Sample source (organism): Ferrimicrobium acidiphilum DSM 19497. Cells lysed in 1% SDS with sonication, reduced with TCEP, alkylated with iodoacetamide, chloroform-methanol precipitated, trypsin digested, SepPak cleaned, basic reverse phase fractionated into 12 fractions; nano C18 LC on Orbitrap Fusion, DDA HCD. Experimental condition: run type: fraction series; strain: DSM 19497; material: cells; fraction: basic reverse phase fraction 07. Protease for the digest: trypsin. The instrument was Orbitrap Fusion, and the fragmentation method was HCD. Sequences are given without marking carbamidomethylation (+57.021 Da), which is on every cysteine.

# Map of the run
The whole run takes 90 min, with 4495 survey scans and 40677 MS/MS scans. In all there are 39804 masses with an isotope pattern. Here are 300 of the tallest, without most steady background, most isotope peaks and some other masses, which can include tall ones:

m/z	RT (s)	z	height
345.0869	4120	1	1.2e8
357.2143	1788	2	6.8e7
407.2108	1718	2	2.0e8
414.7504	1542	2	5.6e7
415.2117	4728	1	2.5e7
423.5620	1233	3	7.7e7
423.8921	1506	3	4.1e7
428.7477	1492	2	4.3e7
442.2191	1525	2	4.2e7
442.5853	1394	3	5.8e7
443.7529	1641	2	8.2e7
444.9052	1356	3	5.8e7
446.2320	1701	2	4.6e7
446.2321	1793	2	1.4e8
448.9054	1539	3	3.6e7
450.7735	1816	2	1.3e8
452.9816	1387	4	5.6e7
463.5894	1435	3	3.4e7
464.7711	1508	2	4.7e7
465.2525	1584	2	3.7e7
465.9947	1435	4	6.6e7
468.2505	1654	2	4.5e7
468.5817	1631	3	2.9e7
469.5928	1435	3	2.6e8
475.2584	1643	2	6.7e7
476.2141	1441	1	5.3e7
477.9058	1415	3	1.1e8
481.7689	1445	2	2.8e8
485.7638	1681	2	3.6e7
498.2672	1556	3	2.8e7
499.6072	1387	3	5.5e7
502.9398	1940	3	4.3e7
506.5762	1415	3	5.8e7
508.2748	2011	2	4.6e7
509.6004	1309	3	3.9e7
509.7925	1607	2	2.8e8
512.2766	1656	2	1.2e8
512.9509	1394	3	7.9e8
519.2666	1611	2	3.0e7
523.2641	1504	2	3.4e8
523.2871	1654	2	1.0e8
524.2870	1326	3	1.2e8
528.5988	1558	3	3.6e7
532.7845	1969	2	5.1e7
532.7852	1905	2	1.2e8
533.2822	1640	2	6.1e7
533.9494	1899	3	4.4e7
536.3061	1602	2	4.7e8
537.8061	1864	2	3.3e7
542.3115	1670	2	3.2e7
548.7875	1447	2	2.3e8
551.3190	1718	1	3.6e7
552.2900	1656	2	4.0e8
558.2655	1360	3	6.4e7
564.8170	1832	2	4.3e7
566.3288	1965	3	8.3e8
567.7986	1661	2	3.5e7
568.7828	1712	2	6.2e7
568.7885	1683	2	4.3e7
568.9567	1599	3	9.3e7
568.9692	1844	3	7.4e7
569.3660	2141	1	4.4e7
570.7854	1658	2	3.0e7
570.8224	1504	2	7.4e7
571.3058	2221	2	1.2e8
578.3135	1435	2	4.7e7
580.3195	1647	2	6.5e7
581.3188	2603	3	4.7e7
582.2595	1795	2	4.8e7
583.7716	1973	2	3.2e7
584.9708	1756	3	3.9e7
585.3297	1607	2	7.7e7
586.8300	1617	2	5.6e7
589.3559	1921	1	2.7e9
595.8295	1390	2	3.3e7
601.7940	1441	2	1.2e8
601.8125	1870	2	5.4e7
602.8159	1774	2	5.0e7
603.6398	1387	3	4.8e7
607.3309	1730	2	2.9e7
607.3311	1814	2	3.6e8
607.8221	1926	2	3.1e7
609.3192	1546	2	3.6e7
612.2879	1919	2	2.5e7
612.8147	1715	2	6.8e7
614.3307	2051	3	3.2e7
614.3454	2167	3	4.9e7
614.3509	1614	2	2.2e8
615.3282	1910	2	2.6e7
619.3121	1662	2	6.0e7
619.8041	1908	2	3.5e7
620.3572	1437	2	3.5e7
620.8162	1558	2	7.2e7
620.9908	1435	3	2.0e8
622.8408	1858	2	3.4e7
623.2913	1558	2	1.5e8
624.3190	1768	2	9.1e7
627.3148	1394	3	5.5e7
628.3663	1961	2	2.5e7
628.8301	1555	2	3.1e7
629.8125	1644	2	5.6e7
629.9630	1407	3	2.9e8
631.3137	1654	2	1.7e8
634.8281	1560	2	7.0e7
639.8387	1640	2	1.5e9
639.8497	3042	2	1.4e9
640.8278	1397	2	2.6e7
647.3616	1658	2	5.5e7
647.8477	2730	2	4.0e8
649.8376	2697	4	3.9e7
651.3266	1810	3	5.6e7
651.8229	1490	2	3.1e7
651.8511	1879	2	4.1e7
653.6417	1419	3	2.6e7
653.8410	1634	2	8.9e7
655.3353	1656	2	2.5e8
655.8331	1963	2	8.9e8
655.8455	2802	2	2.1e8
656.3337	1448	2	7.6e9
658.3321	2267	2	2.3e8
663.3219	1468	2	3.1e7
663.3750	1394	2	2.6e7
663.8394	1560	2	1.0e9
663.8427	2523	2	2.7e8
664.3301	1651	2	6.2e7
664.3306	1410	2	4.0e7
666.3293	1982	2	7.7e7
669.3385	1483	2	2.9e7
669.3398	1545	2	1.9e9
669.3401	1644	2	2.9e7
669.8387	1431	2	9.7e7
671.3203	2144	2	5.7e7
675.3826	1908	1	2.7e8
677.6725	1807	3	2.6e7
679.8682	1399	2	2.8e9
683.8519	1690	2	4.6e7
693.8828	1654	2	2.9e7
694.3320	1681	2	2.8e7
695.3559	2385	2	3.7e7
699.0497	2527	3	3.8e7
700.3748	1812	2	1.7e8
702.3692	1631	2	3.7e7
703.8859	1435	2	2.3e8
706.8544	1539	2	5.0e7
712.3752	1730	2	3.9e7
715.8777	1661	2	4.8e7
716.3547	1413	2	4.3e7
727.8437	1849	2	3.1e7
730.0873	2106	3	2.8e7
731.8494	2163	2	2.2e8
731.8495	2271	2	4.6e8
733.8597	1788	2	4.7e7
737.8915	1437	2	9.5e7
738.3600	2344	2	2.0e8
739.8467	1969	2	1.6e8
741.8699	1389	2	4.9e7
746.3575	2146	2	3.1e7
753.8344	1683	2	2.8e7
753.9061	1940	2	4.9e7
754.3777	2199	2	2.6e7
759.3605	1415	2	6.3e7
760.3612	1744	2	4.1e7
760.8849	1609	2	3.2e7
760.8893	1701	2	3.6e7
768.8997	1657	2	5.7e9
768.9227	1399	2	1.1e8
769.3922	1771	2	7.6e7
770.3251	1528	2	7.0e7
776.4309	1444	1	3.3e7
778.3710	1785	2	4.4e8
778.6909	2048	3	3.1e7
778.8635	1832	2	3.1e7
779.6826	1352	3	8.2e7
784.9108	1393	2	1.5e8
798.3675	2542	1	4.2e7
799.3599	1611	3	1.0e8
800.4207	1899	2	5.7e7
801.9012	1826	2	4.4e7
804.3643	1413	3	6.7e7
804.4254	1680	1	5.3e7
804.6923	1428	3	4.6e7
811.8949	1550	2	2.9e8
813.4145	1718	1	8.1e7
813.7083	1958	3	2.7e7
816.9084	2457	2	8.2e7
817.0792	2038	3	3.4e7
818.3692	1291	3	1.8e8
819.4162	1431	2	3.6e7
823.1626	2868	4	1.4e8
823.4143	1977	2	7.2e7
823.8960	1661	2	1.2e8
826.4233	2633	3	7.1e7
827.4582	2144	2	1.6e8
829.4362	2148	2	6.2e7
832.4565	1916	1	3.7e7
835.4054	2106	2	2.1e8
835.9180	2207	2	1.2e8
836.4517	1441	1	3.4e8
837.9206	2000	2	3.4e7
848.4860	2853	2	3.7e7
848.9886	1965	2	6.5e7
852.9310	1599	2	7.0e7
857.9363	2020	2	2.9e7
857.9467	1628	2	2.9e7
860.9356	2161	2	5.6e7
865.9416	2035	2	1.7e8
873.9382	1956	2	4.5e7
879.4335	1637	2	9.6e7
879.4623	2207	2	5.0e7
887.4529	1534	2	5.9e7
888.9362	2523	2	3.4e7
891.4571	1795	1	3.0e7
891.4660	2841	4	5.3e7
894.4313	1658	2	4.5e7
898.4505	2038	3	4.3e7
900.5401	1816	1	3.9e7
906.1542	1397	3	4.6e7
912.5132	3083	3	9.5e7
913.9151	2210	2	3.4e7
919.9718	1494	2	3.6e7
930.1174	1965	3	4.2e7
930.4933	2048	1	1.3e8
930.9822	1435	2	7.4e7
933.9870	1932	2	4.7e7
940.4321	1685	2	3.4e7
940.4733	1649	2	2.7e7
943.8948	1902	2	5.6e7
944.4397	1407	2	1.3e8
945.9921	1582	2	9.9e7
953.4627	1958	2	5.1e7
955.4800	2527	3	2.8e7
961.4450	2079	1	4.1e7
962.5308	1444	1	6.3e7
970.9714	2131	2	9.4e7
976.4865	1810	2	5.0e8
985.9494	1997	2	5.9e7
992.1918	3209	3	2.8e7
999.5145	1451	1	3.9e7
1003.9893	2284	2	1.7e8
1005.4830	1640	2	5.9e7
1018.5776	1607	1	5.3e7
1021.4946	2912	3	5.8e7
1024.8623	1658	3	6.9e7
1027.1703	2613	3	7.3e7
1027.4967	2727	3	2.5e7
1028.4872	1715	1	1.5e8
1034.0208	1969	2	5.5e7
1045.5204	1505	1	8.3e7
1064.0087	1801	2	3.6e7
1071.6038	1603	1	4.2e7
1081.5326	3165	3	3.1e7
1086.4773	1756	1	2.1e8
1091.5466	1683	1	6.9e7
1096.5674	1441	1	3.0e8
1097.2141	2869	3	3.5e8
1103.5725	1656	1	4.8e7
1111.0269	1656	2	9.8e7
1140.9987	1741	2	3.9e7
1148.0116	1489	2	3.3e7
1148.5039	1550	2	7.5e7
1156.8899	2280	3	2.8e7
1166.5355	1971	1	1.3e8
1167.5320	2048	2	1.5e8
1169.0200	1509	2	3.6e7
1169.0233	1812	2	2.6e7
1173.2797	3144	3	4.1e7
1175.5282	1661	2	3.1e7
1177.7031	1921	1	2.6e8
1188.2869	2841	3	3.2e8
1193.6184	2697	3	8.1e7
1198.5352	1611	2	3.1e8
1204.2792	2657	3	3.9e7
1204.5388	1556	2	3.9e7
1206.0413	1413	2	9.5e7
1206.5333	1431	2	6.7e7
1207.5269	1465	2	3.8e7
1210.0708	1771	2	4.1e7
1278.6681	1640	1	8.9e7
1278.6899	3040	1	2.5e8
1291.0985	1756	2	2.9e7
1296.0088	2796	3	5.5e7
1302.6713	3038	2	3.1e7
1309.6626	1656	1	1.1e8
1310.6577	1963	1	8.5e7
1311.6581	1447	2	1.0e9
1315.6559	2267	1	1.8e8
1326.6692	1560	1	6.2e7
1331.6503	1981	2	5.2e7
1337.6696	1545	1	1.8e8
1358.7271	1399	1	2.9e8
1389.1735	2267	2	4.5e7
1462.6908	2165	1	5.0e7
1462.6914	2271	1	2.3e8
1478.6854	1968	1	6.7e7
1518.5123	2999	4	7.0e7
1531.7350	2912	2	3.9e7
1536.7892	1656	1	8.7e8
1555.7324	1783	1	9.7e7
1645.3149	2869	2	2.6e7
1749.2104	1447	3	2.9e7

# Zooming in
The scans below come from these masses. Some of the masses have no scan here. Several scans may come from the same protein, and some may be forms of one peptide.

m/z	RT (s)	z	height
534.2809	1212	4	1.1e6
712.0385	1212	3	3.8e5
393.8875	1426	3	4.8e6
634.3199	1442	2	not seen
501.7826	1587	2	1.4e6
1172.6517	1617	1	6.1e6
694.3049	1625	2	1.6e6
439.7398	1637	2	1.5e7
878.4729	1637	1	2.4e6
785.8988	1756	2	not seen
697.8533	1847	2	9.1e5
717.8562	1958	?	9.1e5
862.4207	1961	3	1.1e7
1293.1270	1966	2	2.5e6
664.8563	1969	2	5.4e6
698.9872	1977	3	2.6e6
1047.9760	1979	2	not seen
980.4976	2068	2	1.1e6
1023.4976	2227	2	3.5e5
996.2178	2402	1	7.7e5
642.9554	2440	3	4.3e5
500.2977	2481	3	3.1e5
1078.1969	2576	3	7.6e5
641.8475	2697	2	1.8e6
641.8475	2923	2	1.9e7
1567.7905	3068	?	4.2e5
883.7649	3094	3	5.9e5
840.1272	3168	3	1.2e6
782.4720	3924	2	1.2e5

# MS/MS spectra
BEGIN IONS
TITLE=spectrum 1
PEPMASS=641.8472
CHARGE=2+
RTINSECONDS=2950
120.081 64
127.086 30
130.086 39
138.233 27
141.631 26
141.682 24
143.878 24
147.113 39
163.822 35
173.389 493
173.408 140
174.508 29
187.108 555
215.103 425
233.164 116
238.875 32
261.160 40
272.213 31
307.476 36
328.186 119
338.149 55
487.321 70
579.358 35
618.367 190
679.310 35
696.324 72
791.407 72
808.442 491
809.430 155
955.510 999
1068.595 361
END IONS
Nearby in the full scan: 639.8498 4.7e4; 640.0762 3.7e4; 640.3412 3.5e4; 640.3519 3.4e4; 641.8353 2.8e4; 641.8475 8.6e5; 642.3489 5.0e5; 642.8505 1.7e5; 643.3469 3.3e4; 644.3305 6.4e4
Best candidate: no peptide assigned

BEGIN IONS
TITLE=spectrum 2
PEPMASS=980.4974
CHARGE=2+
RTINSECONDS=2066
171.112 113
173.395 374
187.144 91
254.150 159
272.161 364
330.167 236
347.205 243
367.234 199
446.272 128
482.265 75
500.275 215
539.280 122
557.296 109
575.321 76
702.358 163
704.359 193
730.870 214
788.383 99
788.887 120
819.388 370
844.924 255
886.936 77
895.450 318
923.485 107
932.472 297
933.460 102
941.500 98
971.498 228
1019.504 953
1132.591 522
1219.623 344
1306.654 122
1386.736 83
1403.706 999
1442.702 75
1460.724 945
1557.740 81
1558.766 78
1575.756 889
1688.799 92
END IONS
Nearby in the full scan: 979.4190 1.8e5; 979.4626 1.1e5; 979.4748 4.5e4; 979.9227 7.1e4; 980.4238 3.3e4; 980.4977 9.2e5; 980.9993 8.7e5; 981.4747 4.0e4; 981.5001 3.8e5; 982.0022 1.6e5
Best candidate: AVTLDGPSSLSLDEEVATR [high]
Annotated peaks:
1403.706,y13
1019.504,y9
1460.724,y14
1575.756,y15
1132.591,y10
819.388,y7
272.161,b3
1219.623,y11
895.450,y17++
932.472,y8
844.924,y16++
347.205,y3
330.167,internal TLD
971.498,precursor-H2O++
500.275,b5
730.870,y14++
367.234,b4-H2O
704.359,y6
702.358,y13++
254.150,b3-H2O
446.272,y4
1306.654,y12
539.280,b6-H2O
788.887,y15++ 13C
171.112,b2
557.296,b6
923.485,b10-H2O
788.383,y15++
941.500,b10
1557.740,y15-H2O
886.936,y17-NH3++
575.321,y5
482.265,b5-H2O

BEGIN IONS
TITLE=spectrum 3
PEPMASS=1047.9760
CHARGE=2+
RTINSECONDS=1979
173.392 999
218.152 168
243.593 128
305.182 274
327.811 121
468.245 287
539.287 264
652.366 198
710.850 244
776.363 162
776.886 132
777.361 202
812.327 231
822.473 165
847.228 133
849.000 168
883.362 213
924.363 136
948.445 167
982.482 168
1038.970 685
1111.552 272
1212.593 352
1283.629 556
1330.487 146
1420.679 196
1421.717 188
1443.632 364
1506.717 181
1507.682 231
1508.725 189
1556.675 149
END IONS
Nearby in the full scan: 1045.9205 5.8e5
Best candidate: EALDDMHATECGILAYSAK [high]
Annotated peaks:
1038.970,precursor-H2O++
1283.629,y12
1212.593,y11
468.245,y4
305.182,y3
1111.552,y10
539.287,y5
710.850,y13++
812.327,b7
883.362,b8
652.366,y6
1420.679,y13
218.152,y2
822.473,y8
776.363,y14++
1556.675,b14
1330.487,b12

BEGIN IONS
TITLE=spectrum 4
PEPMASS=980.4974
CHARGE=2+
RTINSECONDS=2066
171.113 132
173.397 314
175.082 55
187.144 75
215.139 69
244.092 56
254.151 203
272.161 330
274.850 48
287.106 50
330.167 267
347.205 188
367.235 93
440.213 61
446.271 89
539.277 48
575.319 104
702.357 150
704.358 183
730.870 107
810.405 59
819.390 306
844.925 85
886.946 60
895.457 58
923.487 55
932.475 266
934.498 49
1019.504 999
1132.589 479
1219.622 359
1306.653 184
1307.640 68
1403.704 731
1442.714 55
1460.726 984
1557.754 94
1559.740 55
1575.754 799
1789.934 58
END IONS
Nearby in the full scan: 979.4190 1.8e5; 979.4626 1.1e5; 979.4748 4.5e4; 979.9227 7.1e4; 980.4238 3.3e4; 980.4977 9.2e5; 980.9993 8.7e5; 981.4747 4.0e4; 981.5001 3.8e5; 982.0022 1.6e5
Same precursor as scan 2 and at about the same time. The peaks in common include scan 2's y12, y13, y13++, y14, y14++, y15, y16++ and y17++.
Best candidate: AVTLDGPSSLSLDEEVATR [high]
Annotated peaks:
1019.504,y9
1460.726,y14
1575.754,y15
1403.704,y13
1132.589,y10
1219.622,y11
272.161,b3
819.390,y7
330.167,internal TLD
932.475,y8
254.151,b3-H2O
347.205,y3
1306.653,y12
704.358,y6
702.357,y13++
171.113,b2
730.870,y14++
575.319,y5
1557.754,y15-H2O
367.235,b4-H2O
446.271,y4
844.925,y16++
187.144,internal TL-CO
215.139,internal TL
810.405,b9-H2O
895.457,y17++
1442.714,y14-H2O
923.487,b10-H2O
539.277,b6-H2O

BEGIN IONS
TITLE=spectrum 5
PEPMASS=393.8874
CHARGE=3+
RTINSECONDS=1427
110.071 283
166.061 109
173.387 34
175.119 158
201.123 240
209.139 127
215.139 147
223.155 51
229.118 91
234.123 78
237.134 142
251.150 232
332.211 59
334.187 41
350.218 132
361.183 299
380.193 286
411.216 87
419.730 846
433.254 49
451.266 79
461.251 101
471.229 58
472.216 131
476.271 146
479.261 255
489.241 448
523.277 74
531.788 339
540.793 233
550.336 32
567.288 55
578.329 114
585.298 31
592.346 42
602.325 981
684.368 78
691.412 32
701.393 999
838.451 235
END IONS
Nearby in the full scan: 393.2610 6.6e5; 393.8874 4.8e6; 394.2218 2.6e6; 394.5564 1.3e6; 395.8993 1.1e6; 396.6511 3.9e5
Best candidate: VEIHVLQGER [high]
Annotated peaks:
701.393,y6
602.325,y5
419.730,y7++
489.241,y4
531.788,y9-H2O++
361.183,y3
380.193,internal EIH
110.071,immonium H
479.261,b4
201.123,a2
838.451,y7
540.793,y9++
251.150,internal IH
175.119,y1
476.271,y8++
237.134,internal HV
350.218,internal IHV
472.216,y4-NH3
209.139,internal HV-CO
578.329,b5
461.251,b4-H2O
229.118,b2
411.216,y7-NH3++
451.266,a4
684.368,y6-NH3
471.229,y4-H2O
223.155,internal IH-CO
691.412,b6
550.336,a5
585.298,y5-NH3

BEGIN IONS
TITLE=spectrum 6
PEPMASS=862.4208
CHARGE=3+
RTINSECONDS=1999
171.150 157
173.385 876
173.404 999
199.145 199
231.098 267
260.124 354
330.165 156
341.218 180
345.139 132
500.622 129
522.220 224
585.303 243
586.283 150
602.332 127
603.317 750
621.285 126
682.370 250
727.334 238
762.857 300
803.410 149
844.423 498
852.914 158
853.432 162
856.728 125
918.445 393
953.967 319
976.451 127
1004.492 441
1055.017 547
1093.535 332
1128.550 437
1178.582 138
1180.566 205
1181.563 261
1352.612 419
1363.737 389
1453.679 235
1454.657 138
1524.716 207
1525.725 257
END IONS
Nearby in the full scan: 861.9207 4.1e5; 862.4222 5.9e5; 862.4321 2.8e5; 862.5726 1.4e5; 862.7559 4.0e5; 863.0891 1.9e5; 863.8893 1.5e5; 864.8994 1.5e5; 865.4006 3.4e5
Best candidate: TEVFTTADDNQPSVEIHVLQGER [fairly high]
Annotated peaks:
1055.017,y19++
1004.492,y18++
1128.550,y20++
918.445,y16++
1363.737,y12
953.967,y17++
231.098,b2
682.370,y12++
585.303,y5-NH3
341.218,internal VLQ
330.165,b3
602.332,y5

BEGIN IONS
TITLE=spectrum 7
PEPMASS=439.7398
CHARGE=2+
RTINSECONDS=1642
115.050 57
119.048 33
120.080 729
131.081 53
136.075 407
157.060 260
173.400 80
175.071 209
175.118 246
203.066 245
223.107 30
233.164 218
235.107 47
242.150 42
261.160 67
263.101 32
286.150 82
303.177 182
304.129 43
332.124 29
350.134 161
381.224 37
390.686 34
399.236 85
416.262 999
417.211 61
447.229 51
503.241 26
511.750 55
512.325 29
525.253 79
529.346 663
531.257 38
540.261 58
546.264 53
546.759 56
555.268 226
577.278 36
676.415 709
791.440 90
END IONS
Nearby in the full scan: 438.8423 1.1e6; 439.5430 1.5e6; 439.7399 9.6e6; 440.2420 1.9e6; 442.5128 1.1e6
Best candidate: SDFILQR [high]
Annotated peaks:
416.262,y3
120.080,immonium F
676.415,y5
529.346,y4
175.118,y1
203.066,b2
233.164,internal FI-CO
175.071,a2
303.177,y2
350.134,b3
791.440,y6
399.236,y3-NH3
286.150,y2-NH3
261.160,internal FI
235.107,internal DF-CO
242.150,internal LQ
263.101,internal DF
332.124,b3-H2O

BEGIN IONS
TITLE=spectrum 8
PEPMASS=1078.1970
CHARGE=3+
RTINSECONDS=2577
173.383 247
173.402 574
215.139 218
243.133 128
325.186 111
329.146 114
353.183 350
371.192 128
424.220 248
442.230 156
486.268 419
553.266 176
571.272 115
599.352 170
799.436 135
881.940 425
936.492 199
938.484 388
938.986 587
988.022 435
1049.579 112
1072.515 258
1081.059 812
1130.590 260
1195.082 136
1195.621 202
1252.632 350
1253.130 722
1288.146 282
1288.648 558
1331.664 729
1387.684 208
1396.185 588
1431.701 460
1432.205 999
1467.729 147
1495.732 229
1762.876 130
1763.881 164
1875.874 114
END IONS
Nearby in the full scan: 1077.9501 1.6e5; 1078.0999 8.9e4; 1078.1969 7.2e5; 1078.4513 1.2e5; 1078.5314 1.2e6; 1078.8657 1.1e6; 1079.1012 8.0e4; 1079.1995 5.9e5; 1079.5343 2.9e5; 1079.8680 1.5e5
Best candidate: ELGAAESADEVWVLGENEANVLHAELPNQK [high]
Annotated peaks:
1432.205,y26++ 13C
1081.059,y19++
1331.664,y24++
1253.130,y22++ 13C
1396.185,y25++
938.986,y17++ 13C
1288.648,y23++ 13C
1431.701,y26++
988.022,y18++
881.940,y16++
486.268,y4
938.484,y17++
1252.632,y22++
353.183,b4-H2O
1288.146,y23++
1130.590,y20++
1072.515,precursor-NH3+++
424.220,b5-H2O
1495.732,y28++
215.139,a2
1387.684,y25-NH3++
936.492,y8
553.266,b6-H2O
599.352,y5
1763.881,y16 13C
442.230,b5
799.436,y7
1762.876,y16
243.133,b2
371.192,b4
571.272,b6
329.146,internal GAAE
1049.579,y9
325.186,internal LPN

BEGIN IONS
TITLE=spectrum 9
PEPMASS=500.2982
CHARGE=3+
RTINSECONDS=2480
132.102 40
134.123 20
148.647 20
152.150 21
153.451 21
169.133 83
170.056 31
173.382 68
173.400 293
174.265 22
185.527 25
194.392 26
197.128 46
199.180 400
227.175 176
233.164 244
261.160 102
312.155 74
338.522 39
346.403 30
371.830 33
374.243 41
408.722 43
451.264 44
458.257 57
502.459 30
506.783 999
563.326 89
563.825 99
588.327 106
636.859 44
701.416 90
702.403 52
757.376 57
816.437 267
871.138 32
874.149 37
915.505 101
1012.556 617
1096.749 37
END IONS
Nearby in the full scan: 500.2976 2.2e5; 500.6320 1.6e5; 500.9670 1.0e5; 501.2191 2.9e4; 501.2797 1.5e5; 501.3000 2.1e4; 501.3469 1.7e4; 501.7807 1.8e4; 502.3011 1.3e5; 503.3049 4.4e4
Best candidate: IIFLPVDLHYLR [high]
Annotated peaks:
506.783,y8++
1012.556,y8
199.180,a2
816.437,y6
233.164,internal IF-CO
227.175,b2
588.327,y4
261.160,internal IF
915.505,y7
563.825,y9++ 13C
701.416,y5
563.326,y9++
169.133,internal PV-CO
312.155,internal PVD
458.257,y7++
197.128,internal PV
451.264,y3
636.859,y10++
408.722,y6++
374.243,b3

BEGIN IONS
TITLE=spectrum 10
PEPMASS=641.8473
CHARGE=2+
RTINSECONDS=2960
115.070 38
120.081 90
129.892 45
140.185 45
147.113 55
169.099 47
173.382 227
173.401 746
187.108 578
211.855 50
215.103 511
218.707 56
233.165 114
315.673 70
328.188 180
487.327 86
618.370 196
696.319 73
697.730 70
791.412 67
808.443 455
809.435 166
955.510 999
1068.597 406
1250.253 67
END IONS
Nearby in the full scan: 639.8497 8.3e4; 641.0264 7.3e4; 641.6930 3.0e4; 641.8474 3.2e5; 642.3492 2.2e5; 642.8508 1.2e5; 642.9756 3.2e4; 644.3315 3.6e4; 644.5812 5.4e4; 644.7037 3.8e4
Best candidate: none found

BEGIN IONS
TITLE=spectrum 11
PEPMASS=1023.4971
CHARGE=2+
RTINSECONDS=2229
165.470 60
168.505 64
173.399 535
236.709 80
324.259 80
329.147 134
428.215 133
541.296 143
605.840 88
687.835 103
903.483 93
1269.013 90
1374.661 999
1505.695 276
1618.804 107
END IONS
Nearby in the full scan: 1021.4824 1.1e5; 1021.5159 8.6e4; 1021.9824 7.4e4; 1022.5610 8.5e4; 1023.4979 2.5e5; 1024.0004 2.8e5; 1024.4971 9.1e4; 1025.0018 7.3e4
Best candidate: AEQVLMPQMDQDALSEIK [fairly high]
Annotated peaks:
1374.661,y12
1505.695,y13
541.296,b5
329.147,b3
428.215,b4
687.835,y12++
903.483,y8

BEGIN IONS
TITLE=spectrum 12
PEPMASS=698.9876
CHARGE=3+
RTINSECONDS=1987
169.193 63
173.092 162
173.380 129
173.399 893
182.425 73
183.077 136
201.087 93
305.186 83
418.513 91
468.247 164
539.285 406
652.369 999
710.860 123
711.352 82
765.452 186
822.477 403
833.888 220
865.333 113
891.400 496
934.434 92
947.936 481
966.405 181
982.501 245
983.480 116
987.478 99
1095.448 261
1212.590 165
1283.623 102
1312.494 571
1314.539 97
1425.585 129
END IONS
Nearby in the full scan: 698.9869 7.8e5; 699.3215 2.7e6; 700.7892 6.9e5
Same neutral mass as scan 3, in a different charge state and at about the same time. The peaks in common include that scan's y3, y4, y5, y6, y8, y11, y12 and y13++.
Best candidate: EALDDMHATECGILAYSAK [high]
Annotated peaks:
652.369,y6
1312.494,b12-H2O
891.400,y16++
947.936,y17++
539.285,y5
822.477,y8
1095.448,b10-H2O
982.501,y9
833.888,y15++
765.452,y7
966.405,b9-H2O
1212.590,y11
468.247,y4
173.092,a2
183.077,b2-H2O
1425.585,b13-H2O
710.860,y13++
1283.623,y12
201.087,b2
305.186,y3

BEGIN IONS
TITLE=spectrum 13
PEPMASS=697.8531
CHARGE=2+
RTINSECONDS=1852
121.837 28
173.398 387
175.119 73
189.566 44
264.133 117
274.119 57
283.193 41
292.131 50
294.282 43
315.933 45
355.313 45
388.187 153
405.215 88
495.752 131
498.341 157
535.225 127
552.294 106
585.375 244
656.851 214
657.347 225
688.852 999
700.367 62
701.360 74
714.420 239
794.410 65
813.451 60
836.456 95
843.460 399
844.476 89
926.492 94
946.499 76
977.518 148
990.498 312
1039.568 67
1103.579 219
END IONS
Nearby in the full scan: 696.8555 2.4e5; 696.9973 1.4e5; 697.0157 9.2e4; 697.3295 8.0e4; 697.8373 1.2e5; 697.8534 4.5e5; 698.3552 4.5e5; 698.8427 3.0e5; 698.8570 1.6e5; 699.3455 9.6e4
Best candidate: QYLM(ox)EESPLLR [high]
Annotated peaks:
688.852,precursor-H2O++
843.460,y7
990.498,y8
585.375,y5
714.420,y6
1103.579,y9
498.341,y4
388.187,b3-NH3
495.752,y8++
535.225,b4-NH3
264.133,a2
552.294,y9++
926.492,y8-CH4SO
405.215,b3
175.119,y1
274.119,b2-H2O
292.131,b2

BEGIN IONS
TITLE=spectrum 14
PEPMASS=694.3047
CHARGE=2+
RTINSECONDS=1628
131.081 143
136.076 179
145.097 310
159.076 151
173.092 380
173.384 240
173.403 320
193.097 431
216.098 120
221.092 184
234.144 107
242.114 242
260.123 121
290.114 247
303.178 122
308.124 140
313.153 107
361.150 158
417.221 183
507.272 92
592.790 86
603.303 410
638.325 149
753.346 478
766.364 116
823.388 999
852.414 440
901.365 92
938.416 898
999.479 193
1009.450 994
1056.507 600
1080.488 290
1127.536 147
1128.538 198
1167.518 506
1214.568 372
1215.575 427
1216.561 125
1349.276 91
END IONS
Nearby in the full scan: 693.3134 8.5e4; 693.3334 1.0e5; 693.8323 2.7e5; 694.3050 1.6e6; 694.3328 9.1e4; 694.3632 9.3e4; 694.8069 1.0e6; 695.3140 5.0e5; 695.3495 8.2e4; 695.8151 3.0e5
Best candidate: GYSAADGYWNQR [high]
Annotated peaks:
823.388,y6
1009.450,y8
938.416,y7
1167.518,y10
193.097,a2
603.303,y4
1080.488,y9
290.114,b3-H2O
221.092,b2
417.221,y3
136.076,immonium Y
361.150,b4-H2O
159.076,internal SA
131.081,internal SA-CO
308.124,b3
303.178,y2
766.364,y5

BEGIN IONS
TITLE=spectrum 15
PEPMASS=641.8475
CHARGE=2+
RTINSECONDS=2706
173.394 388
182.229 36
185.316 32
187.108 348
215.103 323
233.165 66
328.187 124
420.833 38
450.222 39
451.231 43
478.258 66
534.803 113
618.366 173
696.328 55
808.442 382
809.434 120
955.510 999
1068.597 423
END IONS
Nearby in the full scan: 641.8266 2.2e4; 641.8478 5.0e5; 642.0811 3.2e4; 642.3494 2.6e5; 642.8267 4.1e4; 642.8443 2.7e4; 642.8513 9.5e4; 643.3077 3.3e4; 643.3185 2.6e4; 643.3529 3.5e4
Best candidate: no peptide assigned

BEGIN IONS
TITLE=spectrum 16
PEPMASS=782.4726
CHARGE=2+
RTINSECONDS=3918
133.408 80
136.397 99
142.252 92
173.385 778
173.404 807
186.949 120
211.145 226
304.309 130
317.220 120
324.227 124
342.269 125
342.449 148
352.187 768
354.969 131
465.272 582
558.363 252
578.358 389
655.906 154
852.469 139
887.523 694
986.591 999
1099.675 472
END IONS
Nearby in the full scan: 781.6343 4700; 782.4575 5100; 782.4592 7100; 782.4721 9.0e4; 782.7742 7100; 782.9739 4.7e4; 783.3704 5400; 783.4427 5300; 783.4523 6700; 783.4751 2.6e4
Best candidate: unidentified

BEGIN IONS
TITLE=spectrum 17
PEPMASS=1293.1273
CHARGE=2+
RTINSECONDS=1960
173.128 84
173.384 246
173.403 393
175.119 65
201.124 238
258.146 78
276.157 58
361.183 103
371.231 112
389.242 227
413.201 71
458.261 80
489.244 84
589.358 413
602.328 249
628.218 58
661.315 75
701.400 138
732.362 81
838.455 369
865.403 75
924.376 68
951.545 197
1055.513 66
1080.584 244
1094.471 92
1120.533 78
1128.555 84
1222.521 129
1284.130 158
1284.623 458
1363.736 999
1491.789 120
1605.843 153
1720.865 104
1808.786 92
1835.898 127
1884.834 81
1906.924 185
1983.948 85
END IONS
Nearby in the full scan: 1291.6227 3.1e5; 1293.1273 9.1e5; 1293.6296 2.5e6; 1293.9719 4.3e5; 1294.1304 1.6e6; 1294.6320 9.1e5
The same neutral mass as scan 6, in a different charge state. Shared peaks include that scan's y5, y12 and y20++.
Best candidate: TEVFTTADDNQPSVEIHVLQGER [high]
Annotated peaks:
1363.736,y12
1284.623,precursor-NH3++
838.455,y7
602.328,y5
1080.584,y9
951.545,y8
1906.924,y17
1284.130,precursor-H2O++
1605.843,y14
701.400,y6
1222.521,b11
1835.898,y16
1491.789,y13
1720.865,y15
361.183,y3
1094.471,b10
1983.948,b18
1128.555,y20++
489.244,y4
732.362,b7-H2O
661.315,b6-H2O
865.403,b8
413.201,internal PSVE
175.119,y1

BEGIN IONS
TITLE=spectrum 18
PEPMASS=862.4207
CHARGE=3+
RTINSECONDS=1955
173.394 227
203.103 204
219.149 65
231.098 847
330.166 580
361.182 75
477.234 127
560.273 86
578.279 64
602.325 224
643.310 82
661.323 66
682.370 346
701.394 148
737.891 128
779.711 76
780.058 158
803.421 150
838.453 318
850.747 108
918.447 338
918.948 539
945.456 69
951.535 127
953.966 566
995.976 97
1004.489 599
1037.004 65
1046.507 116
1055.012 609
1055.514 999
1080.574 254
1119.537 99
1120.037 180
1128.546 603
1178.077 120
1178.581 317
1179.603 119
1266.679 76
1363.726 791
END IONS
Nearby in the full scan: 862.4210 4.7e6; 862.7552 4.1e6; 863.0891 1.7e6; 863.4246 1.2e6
Same neutral mass as scan 17, at another charge and at about the same time. Shared peaks include that scan's y3, y5, y6, y7, y8, y9, y12 and y20++.
Best candidate: TEVFTTADDNQPSVEIHVLQGER [high]
Annotated peaks:
1055.514,y19++ 13C
231.098,b2
1363.726,y12
1055.012,y19++
1128.546,y20++
1004.489,y18++
330.166,b3
953.966,y17++
918.948,y16++ 13C
682.370,y12++
918.447,y16++
838.453,y7
1178.581,y21++ 13C
1080.574,y9
602.325,y5
203.103,a2
1120.037,y20-NH3++
803.421,y14++
701.394,y6
737.891,y13-NH3++
477.234,b4
951.535,y8
1178.077,y21++
1046.507,y19-NH3++
1119.537,y20-H2O++
995.976,y18-NH3++
560.273,b5-H2O
1266.679,y11
361.182,y3
945.456,y17-NH3++
661.323,b6-H2O
578.279,b5

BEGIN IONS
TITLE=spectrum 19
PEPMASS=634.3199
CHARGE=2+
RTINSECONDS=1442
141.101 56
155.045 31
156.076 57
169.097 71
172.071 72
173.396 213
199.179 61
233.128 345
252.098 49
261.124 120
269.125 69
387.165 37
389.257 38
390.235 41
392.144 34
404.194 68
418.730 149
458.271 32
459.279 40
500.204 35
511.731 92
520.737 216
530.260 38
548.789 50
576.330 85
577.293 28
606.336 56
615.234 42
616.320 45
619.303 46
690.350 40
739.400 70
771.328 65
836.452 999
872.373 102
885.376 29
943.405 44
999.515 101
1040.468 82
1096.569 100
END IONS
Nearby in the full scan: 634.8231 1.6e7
Best candidate: LLPATGVDGSEAH with an M+1 precursor [high]
Annotated peaks:
520.737,y11++
872.373,y9
511.731,y11-H2O++
1040.468,y11
771.328,y8
199.179,a2
156.076,y1
943.405,y10
615.234,y6
500.204,y5

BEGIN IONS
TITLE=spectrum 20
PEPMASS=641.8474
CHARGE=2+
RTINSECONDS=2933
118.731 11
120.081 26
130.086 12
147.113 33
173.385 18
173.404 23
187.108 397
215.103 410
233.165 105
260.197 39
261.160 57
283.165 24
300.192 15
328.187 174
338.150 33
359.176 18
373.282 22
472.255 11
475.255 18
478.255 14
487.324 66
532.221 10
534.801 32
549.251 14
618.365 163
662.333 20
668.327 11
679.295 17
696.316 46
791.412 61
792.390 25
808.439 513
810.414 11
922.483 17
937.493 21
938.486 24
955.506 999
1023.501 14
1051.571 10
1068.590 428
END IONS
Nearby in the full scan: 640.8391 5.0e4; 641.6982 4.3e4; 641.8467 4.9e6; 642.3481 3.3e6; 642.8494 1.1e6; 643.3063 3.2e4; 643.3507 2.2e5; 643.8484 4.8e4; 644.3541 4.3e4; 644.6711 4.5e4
Best candidate: not identified

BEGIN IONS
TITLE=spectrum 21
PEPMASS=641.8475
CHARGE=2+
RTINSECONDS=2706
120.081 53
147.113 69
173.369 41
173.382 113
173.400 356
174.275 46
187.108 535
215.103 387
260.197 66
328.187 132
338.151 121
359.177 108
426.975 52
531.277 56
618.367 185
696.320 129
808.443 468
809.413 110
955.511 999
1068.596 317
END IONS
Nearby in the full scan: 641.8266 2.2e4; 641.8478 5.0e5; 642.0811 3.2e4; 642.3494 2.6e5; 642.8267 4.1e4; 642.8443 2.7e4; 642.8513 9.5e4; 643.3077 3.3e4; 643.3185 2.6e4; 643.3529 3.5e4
Best candidate: no reliable match

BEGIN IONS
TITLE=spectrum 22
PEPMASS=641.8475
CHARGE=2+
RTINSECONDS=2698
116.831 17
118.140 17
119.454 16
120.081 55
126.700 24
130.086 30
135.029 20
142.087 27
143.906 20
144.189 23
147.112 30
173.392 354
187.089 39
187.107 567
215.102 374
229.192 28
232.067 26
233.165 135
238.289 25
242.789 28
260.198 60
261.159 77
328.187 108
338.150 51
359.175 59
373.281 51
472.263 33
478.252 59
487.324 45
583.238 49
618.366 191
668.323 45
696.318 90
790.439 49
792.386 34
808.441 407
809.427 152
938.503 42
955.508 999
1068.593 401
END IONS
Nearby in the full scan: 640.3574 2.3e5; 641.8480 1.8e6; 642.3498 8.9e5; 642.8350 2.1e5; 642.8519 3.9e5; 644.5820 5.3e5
Best candidate: no confident match

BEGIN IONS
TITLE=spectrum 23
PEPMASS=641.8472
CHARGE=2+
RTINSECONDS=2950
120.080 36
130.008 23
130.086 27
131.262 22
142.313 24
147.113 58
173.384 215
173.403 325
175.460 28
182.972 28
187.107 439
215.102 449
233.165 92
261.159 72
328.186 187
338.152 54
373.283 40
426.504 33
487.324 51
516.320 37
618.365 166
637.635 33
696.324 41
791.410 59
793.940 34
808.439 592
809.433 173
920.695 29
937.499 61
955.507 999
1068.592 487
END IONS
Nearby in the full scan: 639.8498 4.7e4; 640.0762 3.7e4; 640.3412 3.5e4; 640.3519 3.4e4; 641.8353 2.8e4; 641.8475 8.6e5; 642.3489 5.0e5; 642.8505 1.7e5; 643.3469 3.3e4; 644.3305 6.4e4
Best candidate: none found

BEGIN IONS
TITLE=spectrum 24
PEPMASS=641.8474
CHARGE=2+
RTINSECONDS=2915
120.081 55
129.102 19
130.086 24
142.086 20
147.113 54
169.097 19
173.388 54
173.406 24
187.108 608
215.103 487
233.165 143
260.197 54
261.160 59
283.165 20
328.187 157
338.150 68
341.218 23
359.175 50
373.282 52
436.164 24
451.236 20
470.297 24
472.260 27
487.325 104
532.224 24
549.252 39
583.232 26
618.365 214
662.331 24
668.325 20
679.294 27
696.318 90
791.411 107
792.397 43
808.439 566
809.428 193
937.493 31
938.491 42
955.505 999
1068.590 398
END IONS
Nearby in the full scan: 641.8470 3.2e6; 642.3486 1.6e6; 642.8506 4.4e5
Best candidate: none found

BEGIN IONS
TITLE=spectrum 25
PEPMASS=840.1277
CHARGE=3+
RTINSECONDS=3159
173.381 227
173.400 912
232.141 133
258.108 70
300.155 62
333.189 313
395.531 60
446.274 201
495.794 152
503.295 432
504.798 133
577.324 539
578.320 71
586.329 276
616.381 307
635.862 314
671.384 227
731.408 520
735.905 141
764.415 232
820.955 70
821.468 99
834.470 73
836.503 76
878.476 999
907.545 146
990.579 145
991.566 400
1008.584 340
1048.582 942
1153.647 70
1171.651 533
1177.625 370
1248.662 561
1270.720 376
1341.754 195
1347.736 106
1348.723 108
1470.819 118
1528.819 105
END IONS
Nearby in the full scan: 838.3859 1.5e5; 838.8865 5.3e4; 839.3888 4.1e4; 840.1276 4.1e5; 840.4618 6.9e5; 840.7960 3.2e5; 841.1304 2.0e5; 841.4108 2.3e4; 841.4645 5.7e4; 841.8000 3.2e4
Best candidate: VLRPQEIATYVAEGLFDLGITGR [high]
Annotated peaks:
878.476,y8
1048.582,y10
1248.662,y12
577.324,b10-H2O++
1171.651,b10
731.408,y7
503.295,y5
991.566,y9
1270.720,b11
1177.625,y11
1008.584,b9
635.862,b11++
333.189,y3
616.381,y6
586.329,b10++
764.415,b14++
671.384,b12++
446.274,y4
1341.754,b12
495.794,b9-H2O++
907.545,b8
990.579,b9-H2O
735.905,b13++
504.798,b9++
232.141,y2
1347.736,y13
836.503,b7
1153.647,b10-H2O
820.955,b15++
258.108,internal QE
300.155,internal VAE

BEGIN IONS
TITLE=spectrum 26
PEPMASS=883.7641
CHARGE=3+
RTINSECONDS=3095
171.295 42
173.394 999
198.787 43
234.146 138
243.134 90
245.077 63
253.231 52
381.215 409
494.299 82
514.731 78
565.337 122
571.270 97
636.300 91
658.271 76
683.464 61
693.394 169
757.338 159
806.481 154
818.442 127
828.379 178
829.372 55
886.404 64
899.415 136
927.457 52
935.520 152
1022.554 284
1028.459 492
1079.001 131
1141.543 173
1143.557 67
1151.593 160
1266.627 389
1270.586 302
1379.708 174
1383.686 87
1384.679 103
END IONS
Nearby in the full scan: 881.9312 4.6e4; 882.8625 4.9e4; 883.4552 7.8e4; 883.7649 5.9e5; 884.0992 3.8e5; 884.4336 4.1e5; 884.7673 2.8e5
Best candidate: SPTDQEVAAELEIDESELQAIFSK [high]
Annotated peaks:
1028.459,b10
381.215,y3
1266.627,y11
1270.586,b12
1022.554,y9
828.379,b8
1379.708,y12
1141.543,b11
693.394,y6
1151.593,y10
757.338,b7
806.481,y7
935.520,y8
234.146,y2
899.415,b9
565.337,y5
243.134,internal EL
494.299,y4
658.271,b6
245.077,internal DE

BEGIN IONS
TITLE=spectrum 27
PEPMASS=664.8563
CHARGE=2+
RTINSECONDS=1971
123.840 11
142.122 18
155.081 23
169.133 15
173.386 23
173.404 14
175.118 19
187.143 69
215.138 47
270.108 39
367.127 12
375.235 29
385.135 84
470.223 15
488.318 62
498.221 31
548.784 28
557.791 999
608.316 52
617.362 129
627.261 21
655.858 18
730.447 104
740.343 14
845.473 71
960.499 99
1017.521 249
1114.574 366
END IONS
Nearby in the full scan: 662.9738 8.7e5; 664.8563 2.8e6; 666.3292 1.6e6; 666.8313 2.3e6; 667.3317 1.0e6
Best candidate: LTPGDDIELSIR [high]
Annotated peaks:
557.791,y10++
1114.574,y10
1017.521,y9
617.362,y5
730.447,y6
960.499,y8
385.135,internal PGDD
845.473,y7
187.143,a2
488.318,y4
608.316,y11++
215.138,b2
270.108,internal PGD
498.221,internal PGDDI
375.235,y3
548.784,y10-H2O++
155.081,internal PG
627.261,internal PGDDIE
175.118,y1
655.858,precursor-H2O++

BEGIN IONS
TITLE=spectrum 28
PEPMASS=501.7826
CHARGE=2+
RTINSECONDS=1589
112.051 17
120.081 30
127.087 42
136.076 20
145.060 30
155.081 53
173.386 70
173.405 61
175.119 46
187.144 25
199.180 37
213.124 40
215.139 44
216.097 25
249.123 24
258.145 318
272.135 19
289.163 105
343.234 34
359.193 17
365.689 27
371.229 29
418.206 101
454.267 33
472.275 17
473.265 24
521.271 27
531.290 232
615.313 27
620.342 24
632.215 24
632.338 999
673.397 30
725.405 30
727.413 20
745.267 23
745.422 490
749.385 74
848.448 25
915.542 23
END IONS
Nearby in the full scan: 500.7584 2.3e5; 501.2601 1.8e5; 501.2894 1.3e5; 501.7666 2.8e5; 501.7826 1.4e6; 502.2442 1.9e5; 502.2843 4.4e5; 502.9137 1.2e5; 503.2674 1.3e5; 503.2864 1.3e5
Best candidate: SGLITIENR [high]
Annotated peaks:
632.338,y5
745.422,y6
258.145,b3
531.290,y4
289.163,y2
418.206,y3
175.119,y1
215.139,internal IT
343.234,a4
454.267,b5-H2O
145.060,b2
371.229,b4
615.313,y5-NH3
187.144,internal IT-CO
727.413,y6-H2O
272.135,y2-NH3
472.275,b5

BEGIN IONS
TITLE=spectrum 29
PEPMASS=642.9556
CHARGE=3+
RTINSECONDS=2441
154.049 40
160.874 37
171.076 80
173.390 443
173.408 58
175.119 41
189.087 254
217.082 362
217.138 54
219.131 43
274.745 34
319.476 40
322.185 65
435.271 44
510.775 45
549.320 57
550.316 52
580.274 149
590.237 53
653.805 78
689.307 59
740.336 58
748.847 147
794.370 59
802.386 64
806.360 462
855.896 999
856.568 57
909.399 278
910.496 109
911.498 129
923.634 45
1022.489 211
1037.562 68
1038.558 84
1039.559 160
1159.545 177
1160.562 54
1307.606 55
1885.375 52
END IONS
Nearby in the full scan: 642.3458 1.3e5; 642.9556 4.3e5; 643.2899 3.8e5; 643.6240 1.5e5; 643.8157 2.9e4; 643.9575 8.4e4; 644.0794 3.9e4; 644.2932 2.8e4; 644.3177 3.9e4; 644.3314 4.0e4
Best candidate: SEVDW(kyn)FHIDDEDFLR [fairly high]
Annotated peaks:
855.896,y13++
806.360,y12++
217.082,b2
909.399,y7
189.087,a2
1022.489,y8
1159.545,y9
580.274,y9++
748.847,y11++
653.805,y10++
794.370,y6
740.336,y11-NH3++
590.237,internal DW(kyn)FH
435.271,y3
175.119,y1

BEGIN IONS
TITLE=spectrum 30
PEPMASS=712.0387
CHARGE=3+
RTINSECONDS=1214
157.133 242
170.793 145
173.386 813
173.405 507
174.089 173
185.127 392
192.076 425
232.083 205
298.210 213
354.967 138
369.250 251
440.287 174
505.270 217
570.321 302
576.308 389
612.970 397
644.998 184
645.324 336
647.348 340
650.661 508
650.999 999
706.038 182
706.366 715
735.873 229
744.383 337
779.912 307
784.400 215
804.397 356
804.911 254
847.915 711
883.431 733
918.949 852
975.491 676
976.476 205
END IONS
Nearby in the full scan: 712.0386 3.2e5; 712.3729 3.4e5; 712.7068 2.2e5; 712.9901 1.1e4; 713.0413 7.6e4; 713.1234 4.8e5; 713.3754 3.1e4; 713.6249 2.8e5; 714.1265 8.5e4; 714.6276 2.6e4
Best candidate: AIIAASHDTDKINHAASTAAR [high]
Annotated peaks:
650.999,y19+++ 13C
918.949,y18++
883.431,y17++
706.366,precursor-NH3+++
847.915,y16++
975.491,y19++
650.661,y19+++
612.970,y18+++
185.127,b2
576.308,y6
804.397,y15++
647.348,y7
744.383,b14++
779.912,b15++
570.321,y11++
369.250,b4
157.133,a2
735.873,y14++
505.270,y5
784.400,y8
298.210,b3
706.038,precursor-H2O+++
440.287,b5

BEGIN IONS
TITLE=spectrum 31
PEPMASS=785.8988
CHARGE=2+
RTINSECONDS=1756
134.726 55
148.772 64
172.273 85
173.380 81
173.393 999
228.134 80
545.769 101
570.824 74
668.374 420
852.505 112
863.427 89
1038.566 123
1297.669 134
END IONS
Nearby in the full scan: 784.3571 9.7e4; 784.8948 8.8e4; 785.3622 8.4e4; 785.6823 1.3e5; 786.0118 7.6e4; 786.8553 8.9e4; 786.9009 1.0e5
Best candidate: ICTSAGEALPPEIGR [fairly high]
Annotated peaks:
668.374,y6
1297.669,y13
1038.566,y10
852.505,y8

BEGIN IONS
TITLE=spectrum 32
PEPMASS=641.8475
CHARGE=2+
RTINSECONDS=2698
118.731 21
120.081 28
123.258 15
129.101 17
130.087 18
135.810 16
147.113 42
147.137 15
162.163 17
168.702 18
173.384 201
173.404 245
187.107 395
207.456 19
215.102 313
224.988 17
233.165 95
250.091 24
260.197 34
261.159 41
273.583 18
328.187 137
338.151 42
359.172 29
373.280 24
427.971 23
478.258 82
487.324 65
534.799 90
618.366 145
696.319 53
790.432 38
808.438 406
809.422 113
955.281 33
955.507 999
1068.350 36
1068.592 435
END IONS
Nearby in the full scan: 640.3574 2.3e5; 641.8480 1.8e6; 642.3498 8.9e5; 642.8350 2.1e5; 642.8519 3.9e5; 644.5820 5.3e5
Best candidate: none found

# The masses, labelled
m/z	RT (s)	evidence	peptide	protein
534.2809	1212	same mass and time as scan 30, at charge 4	AIIAASHDTDKINHAASTAAR	bclA
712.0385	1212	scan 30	AIIAASHDTDKINHAASTAAR	bclA
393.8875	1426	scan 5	VEIHVLQGER	dnaK
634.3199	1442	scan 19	LLPATGVDGSEAH with an M+1 precursor	wbbL3
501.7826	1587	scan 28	SGLITIENR	ftsH2
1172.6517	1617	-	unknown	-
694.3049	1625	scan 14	GYSAADGYWNQR	bclA
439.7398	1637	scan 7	SDFILQR	hemB
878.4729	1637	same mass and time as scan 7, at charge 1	SDFILQR	hemB
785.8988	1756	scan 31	ICTSAGEALPPEIGR	bclA
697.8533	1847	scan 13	QYLM(ox)EESPLLR	ftsH2
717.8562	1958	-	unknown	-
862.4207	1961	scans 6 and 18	TEVFTTADDNQPSVEIHVLQGER	dnaK
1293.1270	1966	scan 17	TEVFTTADDNQPSVEIHVLQGER	dnaK
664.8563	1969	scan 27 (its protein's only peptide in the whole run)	LTPGDDIELSIR	ruvA (rests on one peptide)
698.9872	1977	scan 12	EALDDMHATECGILAYSAK	hemB
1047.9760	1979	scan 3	EALDDMHATECGILAYSAK	hemB
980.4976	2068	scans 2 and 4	AVTLDGPSSLSLDEEVATR	tkt1
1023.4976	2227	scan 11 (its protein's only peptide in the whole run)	AEQVLMPQMDQDALSEIK	fpaP (rests on one peptide)
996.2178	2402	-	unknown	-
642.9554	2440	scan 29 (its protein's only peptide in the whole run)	SEVDW(kyn)FHIDDEDFLR	Uncharacterized protein (A0A0D8FS95) (rests on one peptide)
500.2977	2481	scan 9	IIFLPVDLHYLR	wbbL3
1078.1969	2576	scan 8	ELGAAESADEVWVLGENEANVLHAELPNQK	wbbL3
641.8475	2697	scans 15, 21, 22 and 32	unknown	-
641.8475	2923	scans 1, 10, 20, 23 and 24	unknown	-
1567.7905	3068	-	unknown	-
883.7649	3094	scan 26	SPTDQEVAAELEIDESELQAIFSK	sigD
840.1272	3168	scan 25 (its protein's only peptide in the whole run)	VLRPQEIATYVAEGLFDLGITGR	hisG (rests on one peptide)
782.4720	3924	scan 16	unknown	-

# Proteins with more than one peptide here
- Scans 3, 7 and 12: 2 peptides of Delta-aminolevulinic acid dehydratase (hemB, A0A0D8FWJ4). These scans cover residues 94-100 and 178-196 of its 324 residues.
- Scans 5, 6, 17 and 18: 2 peptides of Chaperone protein DnaK (dnaK, A0A0D8FY77). These scans cover residues 395-417 of its 618 residues.
- Scans 8, 9 and 19: 3 peptides of N-acetylglucosaminyl-diphospho-decaprenol L-rhamnosyltransferase (wbbL3, A0A0D8FVD5). These scans cover residues 505-516, 540-569 and 767-779 of its 779 residues.
- Scans 13 and 28: 2 peptides of ATP-dependent zinc metalloprotease FtsH (ftsH2, A0A0D8FQF6). These scans cover residues 157-176 of its 699 residues.
- Scans 14, 30 and 31: 3 peptides of Benzoate--CoA ligase (bclA, A0A0D8FXU4). These scans cover residues 123-143, 298-312 and 380-391 of its 525 residues.